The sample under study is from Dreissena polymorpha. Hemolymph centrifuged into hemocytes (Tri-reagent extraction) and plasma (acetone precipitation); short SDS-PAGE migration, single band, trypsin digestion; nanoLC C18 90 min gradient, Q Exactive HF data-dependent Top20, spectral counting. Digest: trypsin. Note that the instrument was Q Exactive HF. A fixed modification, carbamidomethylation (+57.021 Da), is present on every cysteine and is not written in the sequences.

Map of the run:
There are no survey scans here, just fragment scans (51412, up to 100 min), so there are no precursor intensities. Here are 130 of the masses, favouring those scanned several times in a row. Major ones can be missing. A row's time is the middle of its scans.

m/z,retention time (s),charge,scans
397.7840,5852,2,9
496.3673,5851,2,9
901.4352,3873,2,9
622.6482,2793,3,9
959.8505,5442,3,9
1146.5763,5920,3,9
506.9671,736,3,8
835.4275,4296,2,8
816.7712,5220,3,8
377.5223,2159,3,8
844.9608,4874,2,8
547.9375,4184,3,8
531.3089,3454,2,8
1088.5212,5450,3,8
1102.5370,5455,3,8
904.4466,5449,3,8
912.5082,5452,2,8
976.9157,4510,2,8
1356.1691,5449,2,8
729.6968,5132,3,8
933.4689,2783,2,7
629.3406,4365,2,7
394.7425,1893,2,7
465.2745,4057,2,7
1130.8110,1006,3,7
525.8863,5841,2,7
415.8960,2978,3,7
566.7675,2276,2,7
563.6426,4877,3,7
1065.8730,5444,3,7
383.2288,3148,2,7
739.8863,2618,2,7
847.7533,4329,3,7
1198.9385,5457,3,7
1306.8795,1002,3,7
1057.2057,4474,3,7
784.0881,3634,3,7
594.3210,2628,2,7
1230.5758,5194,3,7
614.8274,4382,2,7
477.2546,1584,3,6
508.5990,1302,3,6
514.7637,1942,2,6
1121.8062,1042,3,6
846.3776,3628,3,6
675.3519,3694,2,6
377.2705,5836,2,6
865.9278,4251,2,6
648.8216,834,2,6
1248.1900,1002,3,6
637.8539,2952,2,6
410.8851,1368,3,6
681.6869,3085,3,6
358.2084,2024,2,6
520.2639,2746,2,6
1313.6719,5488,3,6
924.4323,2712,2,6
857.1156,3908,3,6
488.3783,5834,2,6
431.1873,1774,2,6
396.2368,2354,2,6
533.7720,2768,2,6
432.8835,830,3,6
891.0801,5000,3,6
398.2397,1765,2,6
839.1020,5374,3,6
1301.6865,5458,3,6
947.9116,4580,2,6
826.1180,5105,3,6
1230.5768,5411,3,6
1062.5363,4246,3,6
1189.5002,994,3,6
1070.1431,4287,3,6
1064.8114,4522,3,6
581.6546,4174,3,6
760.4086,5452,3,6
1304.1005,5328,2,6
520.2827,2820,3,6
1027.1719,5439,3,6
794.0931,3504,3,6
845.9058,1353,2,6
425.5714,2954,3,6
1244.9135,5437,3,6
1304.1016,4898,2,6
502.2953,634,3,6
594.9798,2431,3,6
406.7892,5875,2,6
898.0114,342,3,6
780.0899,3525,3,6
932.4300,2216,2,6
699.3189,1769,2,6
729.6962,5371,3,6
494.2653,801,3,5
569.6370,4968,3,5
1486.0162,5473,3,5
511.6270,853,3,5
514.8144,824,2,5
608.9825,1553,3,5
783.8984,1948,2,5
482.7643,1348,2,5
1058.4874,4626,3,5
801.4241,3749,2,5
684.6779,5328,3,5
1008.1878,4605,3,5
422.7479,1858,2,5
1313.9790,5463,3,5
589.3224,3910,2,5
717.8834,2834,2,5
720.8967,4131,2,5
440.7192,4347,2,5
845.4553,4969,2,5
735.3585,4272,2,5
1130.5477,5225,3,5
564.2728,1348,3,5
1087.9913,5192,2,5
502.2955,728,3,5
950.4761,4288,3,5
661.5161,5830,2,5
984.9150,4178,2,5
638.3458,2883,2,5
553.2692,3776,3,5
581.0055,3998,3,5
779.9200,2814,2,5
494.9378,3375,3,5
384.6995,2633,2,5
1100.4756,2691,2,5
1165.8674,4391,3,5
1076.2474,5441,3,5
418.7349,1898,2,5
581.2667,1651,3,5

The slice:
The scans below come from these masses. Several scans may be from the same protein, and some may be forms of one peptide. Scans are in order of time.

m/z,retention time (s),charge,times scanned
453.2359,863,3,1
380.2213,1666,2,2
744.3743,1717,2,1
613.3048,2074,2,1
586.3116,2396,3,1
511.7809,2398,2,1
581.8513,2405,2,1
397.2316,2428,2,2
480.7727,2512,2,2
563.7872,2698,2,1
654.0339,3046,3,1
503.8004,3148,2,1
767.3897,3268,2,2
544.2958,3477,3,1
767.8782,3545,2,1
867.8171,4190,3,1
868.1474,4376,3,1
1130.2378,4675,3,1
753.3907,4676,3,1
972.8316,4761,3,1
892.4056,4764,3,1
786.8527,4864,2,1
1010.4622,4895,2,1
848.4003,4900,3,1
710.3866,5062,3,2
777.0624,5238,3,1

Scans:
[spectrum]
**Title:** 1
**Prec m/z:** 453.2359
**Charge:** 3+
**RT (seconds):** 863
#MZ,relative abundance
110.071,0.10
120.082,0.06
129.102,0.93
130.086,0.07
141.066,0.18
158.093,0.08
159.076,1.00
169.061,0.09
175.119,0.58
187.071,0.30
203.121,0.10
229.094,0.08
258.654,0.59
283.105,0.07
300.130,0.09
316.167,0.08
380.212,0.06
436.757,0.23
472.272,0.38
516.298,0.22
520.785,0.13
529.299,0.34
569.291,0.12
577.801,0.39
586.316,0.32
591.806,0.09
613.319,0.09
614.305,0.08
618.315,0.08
Proposed peptides: {"DANNALKDANRR": "99%"}
Marked peaks:
158.093  y1-NH3
159.076  a2
169.061  b2-H2O
175.119  y1
187.071  b2
229.094  internal NN
258.654  y4 2+
283.105  b3-H2O
300.130  internal ANN
316.167  y5 2+
380.212  y6 2+
436.757  y7 2+
472.272  y8 2+
516.298  y4
520.785  y9-NH3 2+
529.299  y9 2+
577.801  y10-NH3 2+
586.316  y10 2+
613.319  y5-H2O
614.305  y5-NH3

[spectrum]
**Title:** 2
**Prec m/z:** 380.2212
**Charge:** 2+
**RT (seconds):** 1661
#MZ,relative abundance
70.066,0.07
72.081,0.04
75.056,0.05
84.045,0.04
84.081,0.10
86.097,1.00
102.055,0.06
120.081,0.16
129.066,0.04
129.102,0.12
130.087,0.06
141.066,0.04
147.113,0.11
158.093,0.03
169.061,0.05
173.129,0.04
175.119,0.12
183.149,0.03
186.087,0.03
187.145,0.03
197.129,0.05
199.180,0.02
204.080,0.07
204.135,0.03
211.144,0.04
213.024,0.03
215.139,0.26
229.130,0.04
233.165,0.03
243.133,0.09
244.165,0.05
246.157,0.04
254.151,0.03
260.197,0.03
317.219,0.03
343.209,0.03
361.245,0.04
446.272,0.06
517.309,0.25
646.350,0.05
Proposed peptides: {"LEASLAR": "90%"}
Marked peaks:
84.045  immonium E-H2O
86.097  immonium L/I
102.055  immonium E
158.093  y1-NH3
175.119  y1
215.139  a2
229.130  y2-NH3
243.133  b2
246.157  y2
446.272  y4
517.309  y5
646.350  y6

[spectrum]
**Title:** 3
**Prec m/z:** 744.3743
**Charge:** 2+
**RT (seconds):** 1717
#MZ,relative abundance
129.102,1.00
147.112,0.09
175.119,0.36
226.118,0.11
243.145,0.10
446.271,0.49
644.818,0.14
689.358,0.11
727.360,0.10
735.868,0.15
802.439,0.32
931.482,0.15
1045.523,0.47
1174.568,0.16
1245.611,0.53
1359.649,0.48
Proposed peptides: {"KNAENELQDATVR": "99%"}
Marked peaks:
175.119  y1
226.118  b2-NH3
243.145  b2
446.271  y4
689.358  y6
735.868  parent-NH3 2+
802.439  y7
931.482  y8
1045.523  y9
1174.568  y10
1245.611  y11
1359.649  y12

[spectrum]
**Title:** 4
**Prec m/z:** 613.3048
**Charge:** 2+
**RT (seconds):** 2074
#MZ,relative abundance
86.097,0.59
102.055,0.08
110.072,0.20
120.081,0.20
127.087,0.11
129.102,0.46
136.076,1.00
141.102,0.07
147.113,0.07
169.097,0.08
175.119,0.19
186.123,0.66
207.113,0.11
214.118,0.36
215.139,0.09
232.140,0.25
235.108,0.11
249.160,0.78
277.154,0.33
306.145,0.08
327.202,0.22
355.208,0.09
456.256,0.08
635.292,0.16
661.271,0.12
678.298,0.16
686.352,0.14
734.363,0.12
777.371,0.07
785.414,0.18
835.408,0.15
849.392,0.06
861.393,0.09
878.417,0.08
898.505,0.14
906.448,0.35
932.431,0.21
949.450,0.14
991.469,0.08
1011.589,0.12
Proposed peptides: {"YLATVCK[Carbamyl]DGR": "85%"}
Marked peaks:
86.097  immonium L/I
136.076  immonium Y
175.119  y1
232.140  y2
249.160  a2
277.154  b2
661.271  y5-NH3
678.298  y5
777.371  y6
861.393  y7-NH3
878.417  y7
932.431  y8-NH3
949.450  y8

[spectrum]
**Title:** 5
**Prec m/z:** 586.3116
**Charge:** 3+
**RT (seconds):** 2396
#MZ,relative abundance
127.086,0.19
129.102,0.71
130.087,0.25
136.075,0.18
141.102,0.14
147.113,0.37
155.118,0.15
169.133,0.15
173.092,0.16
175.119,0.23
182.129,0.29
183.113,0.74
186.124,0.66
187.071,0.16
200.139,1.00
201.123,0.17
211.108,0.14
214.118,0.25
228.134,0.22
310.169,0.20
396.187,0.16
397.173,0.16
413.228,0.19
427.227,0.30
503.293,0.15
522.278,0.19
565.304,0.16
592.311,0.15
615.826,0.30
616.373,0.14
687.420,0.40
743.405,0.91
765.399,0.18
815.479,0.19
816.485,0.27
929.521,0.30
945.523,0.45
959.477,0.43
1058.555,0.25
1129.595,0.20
Proposed peptides: {"QVADLTAENQALRAEK": "99%"}
Marked peaks:
129.102  y1-H2O
130.087  y1-NH3
147.113  y1
200.139  a2
211.108  b2-NH3
228.134  b2
396.187  b4-H2O
397.173  b4-NH3
427.227  internal NQAL
503.293  y4
565.304  y10 2+
615.826  y11 2+
616.373  y5
687.420  y6
765.399  y14 2+
815.479  y7
929.521  y8
1058.555  y9
1129.595  y10

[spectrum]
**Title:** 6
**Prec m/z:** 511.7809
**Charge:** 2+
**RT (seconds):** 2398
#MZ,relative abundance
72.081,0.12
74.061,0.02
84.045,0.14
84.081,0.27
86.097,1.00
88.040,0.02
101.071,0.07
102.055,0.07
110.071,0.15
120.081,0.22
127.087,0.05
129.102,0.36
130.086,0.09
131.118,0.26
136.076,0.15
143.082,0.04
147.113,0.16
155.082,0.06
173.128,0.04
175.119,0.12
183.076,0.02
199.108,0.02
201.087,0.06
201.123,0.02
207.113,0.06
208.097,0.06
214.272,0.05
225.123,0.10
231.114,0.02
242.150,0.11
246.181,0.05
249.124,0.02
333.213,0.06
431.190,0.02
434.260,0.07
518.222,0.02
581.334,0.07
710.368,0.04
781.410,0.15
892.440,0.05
Proposed peptides: {"LQAEFTSVK": "99%"}
Marked peaks:
72.081  immonium V
74.061  immonium T
84.045  immonium E-H2O
84.081  immonium K-NH3
86.097  immonium L/I
101.071  immonium Q
102.055  immonium E
120.081  immonium F
129.102  y1-H2O
130.086  y1-NH3
147.113  y1
183.076  internal AE-H2O
201.087  internal AE
225.123  b2-NH3
231.114  internal FT-H2O
242.150  b2
246.181  y2
249.124  internal FT
333.213  y3
434.260  y4
581.334  y5
710.368  y6
781.410  y7
892.440  y8-NH3

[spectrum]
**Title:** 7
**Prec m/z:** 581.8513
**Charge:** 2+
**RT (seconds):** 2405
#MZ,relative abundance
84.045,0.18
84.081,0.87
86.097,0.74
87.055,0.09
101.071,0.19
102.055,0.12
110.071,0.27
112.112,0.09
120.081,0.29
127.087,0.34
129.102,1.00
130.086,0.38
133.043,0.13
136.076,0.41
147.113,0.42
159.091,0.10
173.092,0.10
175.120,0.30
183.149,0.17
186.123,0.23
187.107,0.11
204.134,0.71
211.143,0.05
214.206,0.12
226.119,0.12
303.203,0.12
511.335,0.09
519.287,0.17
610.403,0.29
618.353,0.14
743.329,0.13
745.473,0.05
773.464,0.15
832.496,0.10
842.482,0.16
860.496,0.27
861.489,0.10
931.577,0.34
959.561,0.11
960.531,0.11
Proposed peptides: {"RQLLVYSVGK": "99%"}
Marked peaks:
84.045  immonium Q-NH3
84.081  immonium K-NH3
86.097  immonium L/I
101.071  immonium Q
129.102  y1-H2O
130.086  y1-NH3
136.076  immonium Y
147.113  y1
186.123  y2-H2O
187.107  y2-NH3
204.134  y2
303.203  y3
511.335  b4
610.403  b5
745.473  a6
773.464  b6
842.482  b7-H2O
860.496  b7
931.577  a8
959.561  b8

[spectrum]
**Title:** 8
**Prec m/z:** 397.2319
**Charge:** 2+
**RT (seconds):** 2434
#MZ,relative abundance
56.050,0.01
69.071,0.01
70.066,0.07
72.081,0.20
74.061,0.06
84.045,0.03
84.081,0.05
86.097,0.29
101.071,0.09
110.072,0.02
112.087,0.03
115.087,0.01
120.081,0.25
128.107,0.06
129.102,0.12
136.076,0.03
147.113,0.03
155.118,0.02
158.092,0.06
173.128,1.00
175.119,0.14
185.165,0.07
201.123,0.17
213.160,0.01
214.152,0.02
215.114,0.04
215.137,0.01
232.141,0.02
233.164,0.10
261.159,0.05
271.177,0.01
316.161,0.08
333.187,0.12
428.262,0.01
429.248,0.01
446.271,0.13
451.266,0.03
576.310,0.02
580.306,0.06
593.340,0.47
Proposed peptides: {"TVFLTGR": "99%"}
Marked peaks:
72.081  immonium V
74.061  a1
86.097  immonium L/I
112.087  immonium R-NH3
120.081  immonium F
158.092  y1-NH3
173.128  a2
175.119  y1
201.123  b2
215.114  y2-NH3
215.137  internal LT
232.141  y2
233.164  internal FL-CO
261.159  internal FL
316.161  y3-NH3
333.187  y3
428.262  y4-H2O
429.248  y4-NH3
446.271  y4
576.310  y5-NH3
593.340  y5

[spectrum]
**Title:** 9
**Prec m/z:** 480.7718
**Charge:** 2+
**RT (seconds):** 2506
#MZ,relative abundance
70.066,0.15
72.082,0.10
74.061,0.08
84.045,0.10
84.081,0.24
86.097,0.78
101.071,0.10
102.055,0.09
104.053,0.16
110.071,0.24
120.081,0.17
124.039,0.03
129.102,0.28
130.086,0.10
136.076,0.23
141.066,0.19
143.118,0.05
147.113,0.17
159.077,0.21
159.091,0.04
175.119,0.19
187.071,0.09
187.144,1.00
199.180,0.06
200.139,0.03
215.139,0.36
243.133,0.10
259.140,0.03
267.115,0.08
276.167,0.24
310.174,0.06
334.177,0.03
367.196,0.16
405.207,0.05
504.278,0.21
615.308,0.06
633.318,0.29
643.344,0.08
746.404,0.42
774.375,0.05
Proposed peptides: {"TLIEVETR": "99%"}
Marked peaks:
72.082  immonium V
74.061  a1
84.045  immonium E-H2O
86.097  immonium L/I
102.055  immonium E
175.119  y1
187.144  a2
215.139  b2
243.133  internal IE
259.140  y2-NH3
276.167  y2
405.207  y3
504.278  y4
615.308  y5-H2O
633.318  y5
746.404  y6

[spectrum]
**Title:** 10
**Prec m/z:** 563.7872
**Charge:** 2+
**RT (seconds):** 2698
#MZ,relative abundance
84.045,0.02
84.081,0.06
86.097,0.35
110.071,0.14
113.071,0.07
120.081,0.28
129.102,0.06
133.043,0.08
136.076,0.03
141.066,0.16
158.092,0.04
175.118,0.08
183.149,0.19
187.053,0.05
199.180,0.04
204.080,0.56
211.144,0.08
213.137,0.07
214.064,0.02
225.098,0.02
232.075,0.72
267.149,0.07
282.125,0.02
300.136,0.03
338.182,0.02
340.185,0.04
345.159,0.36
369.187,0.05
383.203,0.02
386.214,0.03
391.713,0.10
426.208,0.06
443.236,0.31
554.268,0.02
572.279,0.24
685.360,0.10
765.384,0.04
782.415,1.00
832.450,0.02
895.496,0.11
Proposed peptides: {"CALPIEGPGGR": "99%"}
Marked peaks:
84.045  immonium E-H2O
86.097  immonium L/I
133.043  a1
158.092  y1-NH3
175.118  y1
183.149  internal LP-CO
204.080  a2
211.144  internal LP
214.064  b2-H2O
232.075  b2
340.185  internal PIE
345.159  b3
369.187  y4-NH3
386.214  y4
391.713  y8 2+
426.208  y5-NH3
443.236  y5
554.268  y6-H2O
572.279  y6
685.360  y7
765.384  y8-NH3
782.415  y8
895.496  y9

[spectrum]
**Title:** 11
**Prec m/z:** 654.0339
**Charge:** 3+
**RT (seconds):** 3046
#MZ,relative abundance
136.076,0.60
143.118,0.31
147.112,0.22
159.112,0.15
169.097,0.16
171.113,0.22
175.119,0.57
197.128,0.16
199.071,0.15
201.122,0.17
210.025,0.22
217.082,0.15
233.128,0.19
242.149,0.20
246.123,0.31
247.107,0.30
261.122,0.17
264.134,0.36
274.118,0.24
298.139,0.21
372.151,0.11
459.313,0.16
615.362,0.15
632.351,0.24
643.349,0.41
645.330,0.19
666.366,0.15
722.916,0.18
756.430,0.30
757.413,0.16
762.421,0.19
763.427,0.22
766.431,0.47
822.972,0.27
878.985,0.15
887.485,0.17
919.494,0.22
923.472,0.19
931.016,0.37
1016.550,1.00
Proposed peptides: {"VSELSIQITSITNDKRR": "99%"}
Marked peaks:
159.112  a2
169.097  b2-H2O
175.119  y1
298.139  b3-H2O
459.313  y3
666.366  y11 2+
722.916  y12 2+
757.413  b7
766.431  y13 2+
822.972  y14 2+
878.985  y15-NH3 2+
887.485  y15 2+
931.016  y16 2+

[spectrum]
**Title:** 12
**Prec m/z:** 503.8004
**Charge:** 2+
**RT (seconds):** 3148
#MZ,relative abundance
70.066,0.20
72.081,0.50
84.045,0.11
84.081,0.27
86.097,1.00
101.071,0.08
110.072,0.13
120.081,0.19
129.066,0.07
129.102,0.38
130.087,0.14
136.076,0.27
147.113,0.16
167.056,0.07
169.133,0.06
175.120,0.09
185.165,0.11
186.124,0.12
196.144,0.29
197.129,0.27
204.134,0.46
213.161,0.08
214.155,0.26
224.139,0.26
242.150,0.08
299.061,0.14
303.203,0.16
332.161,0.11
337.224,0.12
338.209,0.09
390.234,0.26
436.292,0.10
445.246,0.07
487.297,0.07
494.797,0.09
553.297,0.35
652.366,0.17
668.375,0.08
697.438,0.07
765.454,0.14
Relative to scan 7, the neutral mass is about 156.10 Da lighter. Shared peaks include scan 7's y1, y2 and y3.
Proposed peptides: {"QLLVYSVGK": "99%"}
Marked peaks:
72.081  immonium V
84.045  immonium Q-NH3
84.081  immonium K-NH3
86.097  immonium L/I
101.071  a1
129.102  y1-H2O
130.087  y1-NH3
136.076  immonium Y
147.113  y1
185.165  internal LV-CO
186.124  y2-H2O
204.134  y2
213.161  internal LV
214.155  a2
224.139  b2-H2O
242.150  b2
303.203  y3
337.224  b3-H2O
338.209  b3-NH3
390.234  y4
436.292  b4-H2O
494.797  parent-H2O 2+
553.297  y5
652.366  y6
765.454  y7

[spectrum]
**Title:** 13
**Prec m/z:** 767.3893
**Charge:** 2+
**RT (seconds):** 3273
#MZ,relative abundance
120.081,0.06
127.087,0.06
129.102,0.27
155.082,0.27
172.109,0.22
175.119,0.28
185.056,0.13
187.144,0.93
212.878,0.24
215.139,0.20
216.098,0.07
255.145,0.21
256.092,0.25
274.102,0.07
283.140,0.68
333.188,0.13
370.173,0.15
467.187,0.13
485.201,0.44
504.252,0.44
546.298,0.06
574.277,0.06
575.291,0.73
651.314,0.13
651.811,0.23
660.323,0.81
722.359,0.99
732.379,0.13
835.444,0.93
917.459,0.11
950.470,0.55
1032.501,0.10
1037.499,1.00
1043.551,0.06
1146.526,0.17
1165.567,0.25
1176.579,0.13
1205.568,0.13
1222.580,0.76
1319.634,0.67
Proposed peptides: {"TLPGQSDLFAGNGTR": "99%"}
Marked peaks:
120.081  immonium F
127.087  internal PG-CO
155.082  internal PG
175.119  y1
187.144  a2
215.139  b2
216.098  internal QS
283.140  internal PGQ
333.188  y3
370.173  internal PGQS
485.201  internal PGQSD
504.252  y5
574.277  y11-H2O 2+
575.291  y6
651.314  y13-H2O 2+
651.811  y13-NH3 2+
660.323  y13 2+
722.359  y7
835.444  y8
950.470  y9
1037.499  y10
1165.567  y11
1222.580  y12
1319.634  y13

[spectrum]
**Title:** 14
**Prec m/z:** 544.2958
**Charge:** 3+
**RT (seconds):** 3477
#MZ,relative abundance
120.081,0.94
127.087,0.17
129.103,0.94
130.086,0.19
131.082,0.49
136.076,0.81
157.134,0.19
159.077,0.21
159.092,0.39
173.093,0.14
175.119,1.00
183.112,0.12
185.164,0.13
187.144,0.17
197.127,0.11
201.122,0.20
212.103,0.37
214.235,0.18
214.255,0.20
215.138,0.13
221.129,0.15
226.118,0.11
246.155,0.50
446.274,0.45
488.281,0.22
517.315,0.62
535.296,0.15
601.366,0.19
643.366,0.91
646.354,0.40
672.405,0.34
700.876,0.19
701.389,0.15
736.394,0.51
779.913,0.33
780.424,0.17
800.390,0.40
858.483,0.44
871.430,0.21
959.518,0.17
Proposed peptides: {"ASADARVEALEASLAR via the M+1 peak": "90%"}
Marked peaks:
131.082  a2
159.077  b2
175.119  y1
183.112  internal SL-H2O
201.122  internal SL
212.103  b3-H2O
246.155  y2
446.274  y4
517.315  y5
643.366  y12 2+
646.354  y6
700.876  y13 2+
736.394  y14 2+
779.913  y15 2+
800.390  b8
871.430  b9
959.518  y9

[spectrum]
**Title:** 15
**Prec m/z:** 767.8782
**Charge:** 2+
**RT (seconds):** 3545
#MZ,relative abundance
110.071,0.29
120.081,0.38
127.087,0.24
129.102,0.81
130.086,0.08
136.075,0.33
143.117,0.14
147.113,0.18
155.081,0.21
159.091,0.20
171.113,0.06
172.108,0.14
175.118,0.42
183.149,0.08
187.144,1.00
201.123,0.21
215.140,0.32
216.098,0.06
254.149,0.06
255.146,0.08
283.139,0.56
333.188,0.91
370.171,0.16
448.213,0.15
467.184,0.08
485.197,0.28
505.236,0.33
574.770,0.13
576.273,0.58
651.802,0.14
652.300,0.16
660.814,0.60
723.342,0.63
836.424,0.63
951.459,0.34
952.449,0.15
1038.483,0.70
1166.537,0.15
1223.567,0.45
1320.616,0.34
Against scan 13, the neutral mass is about 0.98 Da heavier. Recurring here: scan 13's b2, y1 and y3. Shifted by that mass: that scan's y5 to 505.236, y6 to 576.273, y7 to 723.342, y8 to 836.424, y9 to 951.459.
Proposed peptides: {"TLPGQSDLFAGN[Deamidated]GTR": "99%"}
Marked peaks:
120.081  immonium F
127.087  internal PG-CO
155.081  internal PG
175.118  y1
187.144  a2
215.140  b2
216.098  internal QS
283.139  internal PGQ
333.188  y3
370.171  internal PGQS
448.213  y4
485.197  internal PGQSD
505.236  y5
574.770  y11-H2O 2+
576.273  y6
651.802  y13-H2O 2+
652.300  y13-NH3 2+
660.814  y13 2+
723.342  y7
836.424  y8
951.459  y9
1038.483  y10
1166.537  y11
1223.567  y12
1320.616  y13

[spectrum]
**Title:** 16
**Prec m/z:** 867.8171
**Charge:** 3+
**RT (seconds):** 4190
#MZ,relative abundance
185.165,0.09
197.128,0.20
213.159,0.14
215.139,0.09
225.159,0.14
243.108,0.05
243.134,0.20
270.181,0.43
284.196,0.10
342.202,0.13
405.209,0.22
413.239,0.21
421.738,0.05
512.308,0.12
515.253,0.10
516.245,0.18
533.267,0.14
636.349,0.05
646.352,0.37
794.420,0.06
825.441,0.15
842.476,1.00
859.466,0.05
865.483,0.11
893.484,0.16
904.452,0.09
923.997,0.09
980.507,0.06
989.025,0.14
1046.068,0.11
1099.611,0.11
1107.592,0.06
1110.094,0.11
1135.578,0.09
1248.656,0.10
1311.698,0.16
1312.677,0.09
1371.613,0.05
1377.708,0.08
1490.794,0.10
Proposed peptides: {"VAVLELNQPGRLPDTGVPVLQNGSK": "90%"}
Marked peaks:
185.165  internal VL-CO
197.128  internal VP
213.159  internal VL
215.139  internal LE-CO
243.108  internal NQ
243.134  internal LE
270.181  b3
284.196  internal AVL
342.202  internal VLE
405.209  y4
413.239  internal AVLE
421.738  y8 2+
512.308  b5
515.253  y5-H2O
516.245  y5-NH3
533.267  y5
636.349  internal PGRLPD
646.352  y6
825.441  y8-NH3
842.476  y8
859.466  y17-NH3 2+
980.507  y19-NH3 2+
989.025  y19 2+
1099.611  y11
1110.094  y21 2+
1311.698  y13

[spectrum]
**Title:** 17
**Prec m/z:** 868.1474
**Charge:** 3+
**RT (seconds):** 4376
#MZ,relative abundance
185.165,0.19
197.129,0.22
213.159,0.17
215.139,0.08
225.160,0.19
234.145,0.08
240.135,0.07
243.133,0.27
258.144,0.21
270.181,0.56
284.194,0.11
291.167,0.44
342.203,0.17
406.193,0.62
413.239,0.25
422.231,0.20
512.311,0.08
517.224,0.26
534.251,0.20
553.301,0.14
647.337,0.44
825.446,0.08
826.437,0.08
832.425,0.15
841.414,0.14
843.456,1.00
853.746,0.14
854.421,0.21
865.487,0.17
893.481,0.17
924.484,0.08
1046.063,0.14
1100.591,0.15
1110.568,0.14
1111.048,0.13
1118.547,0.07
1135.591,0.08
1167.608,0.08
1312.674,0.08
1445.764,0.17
Compared with scan 16, the neutral mass is about 0.99 Da heavier. The peaks in common include that scan's b3 and b5. Moved by the same mass, divided by the ion's charge: that scan's y4 to 406.193, y5 to 534.251, y6 to 647.337, y8 to 843.456, y8 2+ to 422.231.
Proposed peptides: {"VAVLELNQPGRLPDTGVPVLQN[Deamidated]GSK": "90%"}
Marked peaks:
185.165  internal VL-CO
197.129  internal VP
213.159  internal VL
215.139  internal LE-CO
234.145  y2
240.135  internal TGV-H2O
243.133  internal LE
258.144  internal TGV
270.181  b3
284.194  internal AVL
291.167  y3
342.203  internal VLE
406.193  y4
413.239  internal AVLE
422.231  y8 2+
512.311  b5
517.224  y5-NH3
534.251  y5
553.301  internal PVLQN[Deamidated]
647.337  y6
825.446  y8-H2O
826.437  y8-NH3
843.456  y8
1046.063  y20 2+
1100.591  y11
1312.674  y13

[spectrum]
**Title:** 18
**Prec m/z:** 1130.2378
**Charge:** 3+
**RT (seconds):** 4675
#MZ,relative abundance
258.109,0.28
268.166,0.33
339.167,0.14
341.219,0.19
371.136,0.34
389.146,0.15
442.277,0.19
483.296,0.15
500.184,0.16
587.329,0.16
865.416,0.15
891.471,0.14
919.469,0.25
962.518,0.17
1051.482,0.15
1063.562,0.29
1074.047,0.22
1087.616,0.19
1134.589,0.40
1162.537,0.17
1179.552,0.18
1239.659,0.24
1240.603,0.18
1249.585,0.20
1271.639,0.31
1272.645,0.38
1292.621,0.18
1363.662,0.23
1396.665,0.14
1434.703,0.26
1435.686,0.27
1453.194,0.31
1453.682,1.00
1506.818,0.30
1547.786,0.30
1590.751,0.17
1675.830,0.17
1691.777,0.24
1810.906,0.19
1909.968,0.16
Proposed peptides: {"QLDDESRQRQNLQVQLAALQADYDNLNAR via the M+3 peak": "85%"}
Marked peaks:
339.167  b3-H2O
341.219  internal LQV
587.329  y5
865.416  y7
1051.482  y9
1179.552  y10
1271.639  y22 2+
1292.621  y11
1363.662  y12
1434.703  y13
1547.786  y14
1675.830  y15

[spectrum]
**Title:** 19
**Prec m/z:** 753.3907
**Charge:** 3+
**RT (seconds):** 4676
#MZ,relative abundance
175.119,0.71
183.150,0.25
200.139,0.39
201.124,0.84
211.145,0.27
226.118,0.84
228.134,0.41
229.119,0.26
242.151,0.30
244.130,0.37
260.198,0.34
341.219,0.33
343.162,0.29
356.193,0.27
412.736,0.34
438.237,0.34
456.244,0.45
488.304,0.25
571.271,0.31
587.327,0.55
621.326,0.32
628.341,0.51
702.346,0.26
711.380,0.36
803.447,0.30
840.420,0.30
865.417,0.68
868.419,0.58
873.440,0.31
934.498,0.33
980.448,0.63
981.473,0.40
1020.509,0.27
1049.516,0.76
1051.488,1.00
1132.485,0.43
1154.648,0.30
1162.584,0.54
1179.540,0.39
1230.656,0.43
Proposed peptides: {"QNLQVQLAALQADYDNLNAR": "90%"}
Marked peaks:
175.119  y1
341.219  internal LQV
343.162  internal DNL
356.193  b3
587.327  y5
711.380  b6
865.417  y7
980.448  y8
1051.488  y9
1179.540  y10

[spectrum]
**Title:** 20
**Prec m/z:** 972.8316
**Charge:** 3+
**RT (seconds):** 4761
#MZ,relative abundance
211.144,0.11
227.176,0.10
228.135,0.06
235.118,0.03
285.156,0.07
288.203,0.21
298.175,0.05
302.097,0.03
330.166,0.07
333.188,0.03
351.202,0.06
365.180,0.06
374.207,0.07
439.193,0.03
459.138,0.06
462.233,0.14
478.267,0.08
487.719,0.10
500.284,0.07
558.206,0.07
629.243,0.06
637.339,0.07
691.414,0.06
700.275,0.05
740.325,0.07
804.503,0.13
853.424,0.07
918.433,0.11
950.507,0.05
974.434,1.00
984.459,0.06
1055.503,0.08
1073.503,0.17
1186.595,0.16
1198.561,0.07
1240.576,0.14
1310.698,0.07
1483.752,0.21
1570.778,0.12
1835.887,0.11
Proposed peptides: {"LGNPLYEETLDVSPSILVPHYDEGTR via the M+2 peak": "90%"}
Marked peaks:
211.144  internal PL
227.176  internal IL
235.118  internal PH
285.156  b3
298.175  internal PSI
302.097  internal DEG
330.166  internal TLD
333.188  y3
365.180  b4-NH3
374.207  internal PLY
439.193  y7 2+
462.233  y4
478.267  b5-NH3
487.719  y8 2+
740.325  y6
974.434  y8
1055.503  y9-H2O
1073.503  y9
1186.595  y10
1483.752  y13
1570.778  y14

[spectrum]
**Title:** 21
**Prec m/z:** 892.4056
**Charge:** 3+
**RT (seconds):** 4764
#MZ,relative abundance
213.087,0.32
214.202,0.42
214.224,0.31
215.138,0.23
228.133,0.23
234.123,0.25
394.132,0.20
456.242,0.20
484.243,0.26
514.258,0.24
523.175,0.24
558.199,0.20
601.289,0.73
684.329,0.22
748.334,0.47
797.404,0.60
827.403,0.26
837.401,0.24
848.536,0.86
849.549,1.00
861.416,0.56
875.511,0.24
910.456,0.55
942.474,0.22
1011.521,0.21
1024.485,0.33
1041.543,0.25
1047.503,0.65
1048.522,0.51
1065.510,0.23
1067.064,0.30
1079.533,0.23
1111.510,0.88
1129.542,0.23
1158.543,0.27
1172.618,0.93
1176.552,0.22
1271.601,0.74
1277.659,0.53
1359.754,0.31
Proposed peptides: {"IPDTGLTETLDDYESYLM[Oxidation]SHTEK via the M+1 peak": "90%"}
Marked peaks:
484.243  b5
514.258  y4
601.289  y5
684.329  y6-CH4SO
748.334  y6
827.403  b8
861.416  y7
910.456  b9-H2O
1024.485  y8
1041.543  b10
1111.510  y9
1176.552  y10-CH4SO
1271.601  b12

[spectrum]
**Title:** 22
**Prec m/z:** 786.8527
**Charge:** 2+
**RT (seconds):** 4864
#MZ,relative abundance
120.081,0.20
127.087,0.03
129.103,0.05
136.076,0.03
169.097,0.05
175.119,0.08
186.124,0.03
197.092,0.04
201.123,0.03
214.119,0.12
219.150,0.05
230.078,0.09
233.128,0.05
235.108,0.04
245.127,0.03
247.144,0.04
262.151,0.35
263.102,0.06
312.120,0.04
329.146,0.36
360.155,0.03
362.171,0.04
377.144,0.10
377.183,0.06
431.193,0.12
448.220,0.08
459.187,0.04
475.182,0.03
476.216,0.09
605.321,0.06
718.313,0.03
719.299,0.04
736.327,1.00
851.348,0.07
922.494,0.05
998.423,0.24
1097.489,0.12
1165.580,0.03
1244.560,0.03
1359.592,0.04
Proposed peptides: {"VNDFVFDPFDDSR": "99%"}
Marked peaks:
120.081  immonium F
175.119  y1
186.124  a2
197.092  b2-NH3
214.119  b2
219.150  internal FV-CO
230.078  internal ND
235.108  internal DF-CO
245.127  y2-NH3
247.144  internal FV
262.151  y2
263.102  internal DF
312.120  b3-NH3
329.146  b3
360.155  y3-NH3
362.171  internal DFV
377.144  internal NDF
377.183  y3
448.220  a4
459.187  b4-NH3
475.182  y4-NH3
476.216  b4
718.313  y6-H2O
719.299  y6-NH3
736.327  y6
851.348  y7
998.423  y8
1097.489  y9
1244.560  y10
1359.592  y11

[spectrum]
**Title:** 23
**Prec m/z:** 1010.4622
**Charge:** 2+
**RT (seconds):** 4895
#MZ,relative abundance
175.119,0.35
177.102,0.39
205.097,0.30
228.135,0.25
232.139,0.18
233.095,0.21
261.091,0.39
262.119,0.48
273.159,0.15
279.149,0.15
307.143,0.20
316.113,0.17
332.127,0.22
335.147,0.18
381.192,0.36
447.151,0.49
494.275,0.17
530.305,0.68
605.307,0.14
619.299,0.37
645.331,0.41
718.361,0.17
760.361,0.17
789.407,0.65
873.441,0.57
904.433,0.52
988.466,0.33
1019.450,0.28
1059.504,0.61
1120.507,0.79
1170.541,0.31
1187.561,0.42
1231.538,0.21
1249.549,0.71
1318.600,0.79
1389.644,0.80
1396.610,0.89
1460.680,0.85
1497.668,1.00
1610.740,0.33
Proposed peptides: {"MEADIAAMQADLDDALNGR": "99%"}
Marked peaks:
175.119  y1
228.135  internal LN
232.139  y2
233.095  a2
261.091  b2
316.113  internal EAD
332.127  b3
447.151  b4
530.305  y5
645.331  y6
760.361  y7
873.441  y8
988.466  y9
1059.504  y10
1170.541  y11-NH3
1187.561  y11
1318.600  y12
1389.644  y13
1460.680  y14

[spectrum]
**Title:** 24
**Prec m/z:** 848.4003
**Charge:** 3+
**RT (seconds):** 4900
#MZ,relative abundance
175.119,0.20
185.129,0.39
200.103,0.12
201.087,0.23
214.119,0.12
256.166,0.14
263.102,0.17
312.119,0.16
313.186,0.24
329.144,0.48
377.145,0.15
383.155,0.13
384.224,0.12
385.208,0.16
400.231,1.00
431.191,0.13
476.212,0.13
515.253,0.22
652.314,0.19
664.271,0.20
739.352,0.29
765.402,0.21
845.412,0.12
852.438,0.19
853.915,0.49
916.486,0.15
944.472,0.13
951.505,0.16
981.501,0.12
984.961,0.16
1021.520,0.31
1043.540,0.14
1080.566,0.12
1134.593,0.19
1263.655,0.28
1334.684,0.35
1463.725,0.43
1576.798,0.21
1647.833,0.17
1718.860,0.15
Relative to scan 22, the neutral mass is about 970.49 Da heavier. Shared peaks include that scan's b2, b3 and b4.
Proposed peptides: {"VNDFVFDPFDDSRLLVGCDNAK": "90%"}
Marked peaks:
214.119  b2
312.119  b3-NH3
329.144  b3
377.145  internal NDF
476.212  b4
664.271  y6
853.915  y15 2+
984.961  y17 2+

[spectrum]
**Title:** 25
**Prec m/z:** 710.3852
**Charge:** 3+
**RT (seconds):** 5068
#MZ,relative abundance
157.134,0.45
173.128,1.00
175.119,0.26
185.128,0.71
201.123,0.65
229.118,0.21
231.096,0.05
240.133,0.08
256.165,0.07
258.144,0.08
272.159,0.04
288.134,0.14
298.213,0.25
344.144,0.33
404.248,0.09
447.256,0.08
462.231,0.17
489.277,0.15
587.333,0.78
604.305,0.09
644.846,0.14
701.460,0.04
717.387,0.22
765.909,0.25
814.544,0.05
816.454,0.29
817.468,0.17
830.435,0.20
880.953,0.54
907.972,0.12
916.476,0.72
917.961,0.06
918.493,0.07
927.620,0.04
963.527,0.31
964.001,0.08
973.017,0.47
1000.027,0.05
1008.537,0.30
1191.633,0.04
Proposed peptides: {"IALATELEDVRTLLESAER": "99%"}
Marked peaks:
157.134  a2
175.119  y1
185.128  b2
231.096  internal TE
256.165  internal ALA
298.213  b3
344.144  internal EDV
462.231  y4
587.333  y10 2+
644.846  y11 2+
765.909  y13 2+
830.435  y14 2+
880.953  y15 2+
916.476  y16 2+
918.493  y8
964.001  y17-H2O 2+
973.017  y17 2+
1000.027  y18-NH3 2+
1008.537  y18 2+

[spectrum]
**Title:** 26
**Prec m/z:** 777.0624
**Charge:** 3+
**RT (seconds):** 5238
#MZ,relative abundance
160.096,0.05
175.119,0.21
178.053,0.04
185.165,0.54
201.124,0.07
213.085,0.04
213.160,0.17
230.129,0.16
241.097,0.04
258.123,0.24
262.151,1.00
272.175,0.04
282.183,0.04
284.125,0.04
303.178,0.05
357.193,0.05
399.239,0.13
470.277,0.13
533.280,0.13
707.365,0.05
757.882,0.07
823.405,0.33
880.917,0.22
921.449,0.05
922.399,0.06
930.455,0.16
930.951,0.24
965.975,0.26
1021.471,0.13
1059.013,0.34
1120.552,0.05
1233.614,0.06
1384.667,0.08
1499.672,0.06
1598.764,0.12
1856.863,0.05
Proposed peptides: {"VIWAVDMTYLVVSGFDRDSR": "99%"}
Marked peaks:
175.119  y1
185.165  a2
213.160  b2
230.129  internal WA-CO
258.123  internal WA
262.151  y2
357.193  internal WAV
399.239  b3
470.277  b4
533.280  y4
707.365  y12 2+
757.882  y13 2+
823.405  y14 2+
880.917  y15 2+
921.449  y16-H2O 2+
922.399  y8-NH3
930.455  y16 2+
930.951  y16 2+ iso1
965.975  y17 2+
1021.471  y9-NH3
1059.013  y18 2+
1233.614  y11-NH3

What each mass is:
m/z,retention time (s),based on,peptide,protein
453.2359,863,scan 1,DANNALKDANRR,Paramyosin (A0A9D4QQI0)
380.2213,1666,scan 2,LEASLAR,Paramyosin (A0A9D4QQI0)
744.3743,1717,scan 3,KNAENELQDATVR,Paramyosin (A0A9D4QQI0)
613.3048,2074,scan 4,YLATVCK[Carbamyl]DGR,Coronin (A0A9D4CSN0)
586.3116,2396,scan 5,QVADLTAENQALRAEK,Paramyosin (A0A9D4QQI0)
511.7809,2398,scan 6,LQAEFTSVK,Paramyosin (A0A9D4QQI0)
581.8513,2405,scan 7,RQLLVYSVGK,Coronin (A0A9D4CSN0)
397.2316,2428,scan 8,TVFLTGR,Coronin (A0A9D4CSN0)
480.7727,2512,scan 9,TLIEVETR,Paramyosin (A0A9D4QQI0)
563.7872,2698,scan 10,CALPIEGPGGR,Coronin (A0A9D4CSN0)
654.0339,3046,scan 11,VSELSIQITSITNDKRR,Paramyosin (A0A9D4QQI0)
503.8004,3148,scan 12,QLLVYSVGK,Coronin (A0A9D4CSN0)
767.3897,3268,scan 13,TLPGQSDLFAGNGTR,Coronin (A0A9D4CSN0)
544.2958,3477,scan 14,ASADARVEALEASLAR via the M+1 peak,Paramyosin (A0A9D4QQI0)
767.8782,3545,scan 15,TLPGQSDLFAGN[Deamidated]GTR,Coronin (A0A9D4CSN0)
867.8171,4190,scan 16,VAVLELNQPGRLPDTGVPVLQNGSK,Coronin (A0A9D4CSN0)
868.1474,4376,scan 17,VAVLELNQPGRLPDTGVPVLQN[Deamidated]GSK,Coronin (A0A9D4CSN0)
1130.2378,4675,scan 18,QLDDESRQRQNLQVQLAALQADYDNLNAR via the M+3 peak,Paramyosin (A0A9D4QQI0)
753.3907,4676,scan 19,QNLQVQLAALQADYDNLNAR,Paramyosin (A0A9D4QQI0)
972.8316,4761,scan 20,LGNPLYEETLDVSPSILVPHYDEGTR via the M+2 peak,Coronin (A0A9D4CSN0)
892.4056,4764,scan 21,IPDTGLTETLDDYESYLM[Oxidation]SHTEK via the M+1 peak,Coronin (A0A9D4CSN0)
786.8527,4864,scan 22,VNDFVFDPFDDSR,Coronin (A0A9D4CSN0)
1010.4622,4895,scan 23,MEADIAAMQADLDDALNGR,Paramyosin (A0A9D4QQI0)
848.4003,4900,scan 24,VNDFVFDPFDDSRLLVGCDNAK,Coronin (A0A9D4CSN0)
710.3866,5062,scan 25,IALATELEDVRTLLESAER,Paramyosin (A0A9D4QQI0)
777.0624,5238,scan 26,VIWAVDMTYLVVSGFDRDSR,Coronin (A0A9D4CSN0)

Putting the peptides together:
- Scans 1, 2, 3, 5, 6, 9, 11, 14, 18, 19, 23 and 25: 12 peptides of Paramyosin (DPMN_112278, A0A9D4QQI0). These scans cover residues 165-180, 240-268, 286-294, 381-396, 433-444, 522-529, 602-620 and 623-671 of its 868 residues.
- Scans 4, 7, 8, 10, 12, 13, 15, 16, 17, 20, 21, 22, 24 and 26: 12 peptides of Coronin (DPMN_056137, A0A9D4CSN0). These scans cover residues 29-101, 107-129, 184-193 and 218-280 of its 425 residues.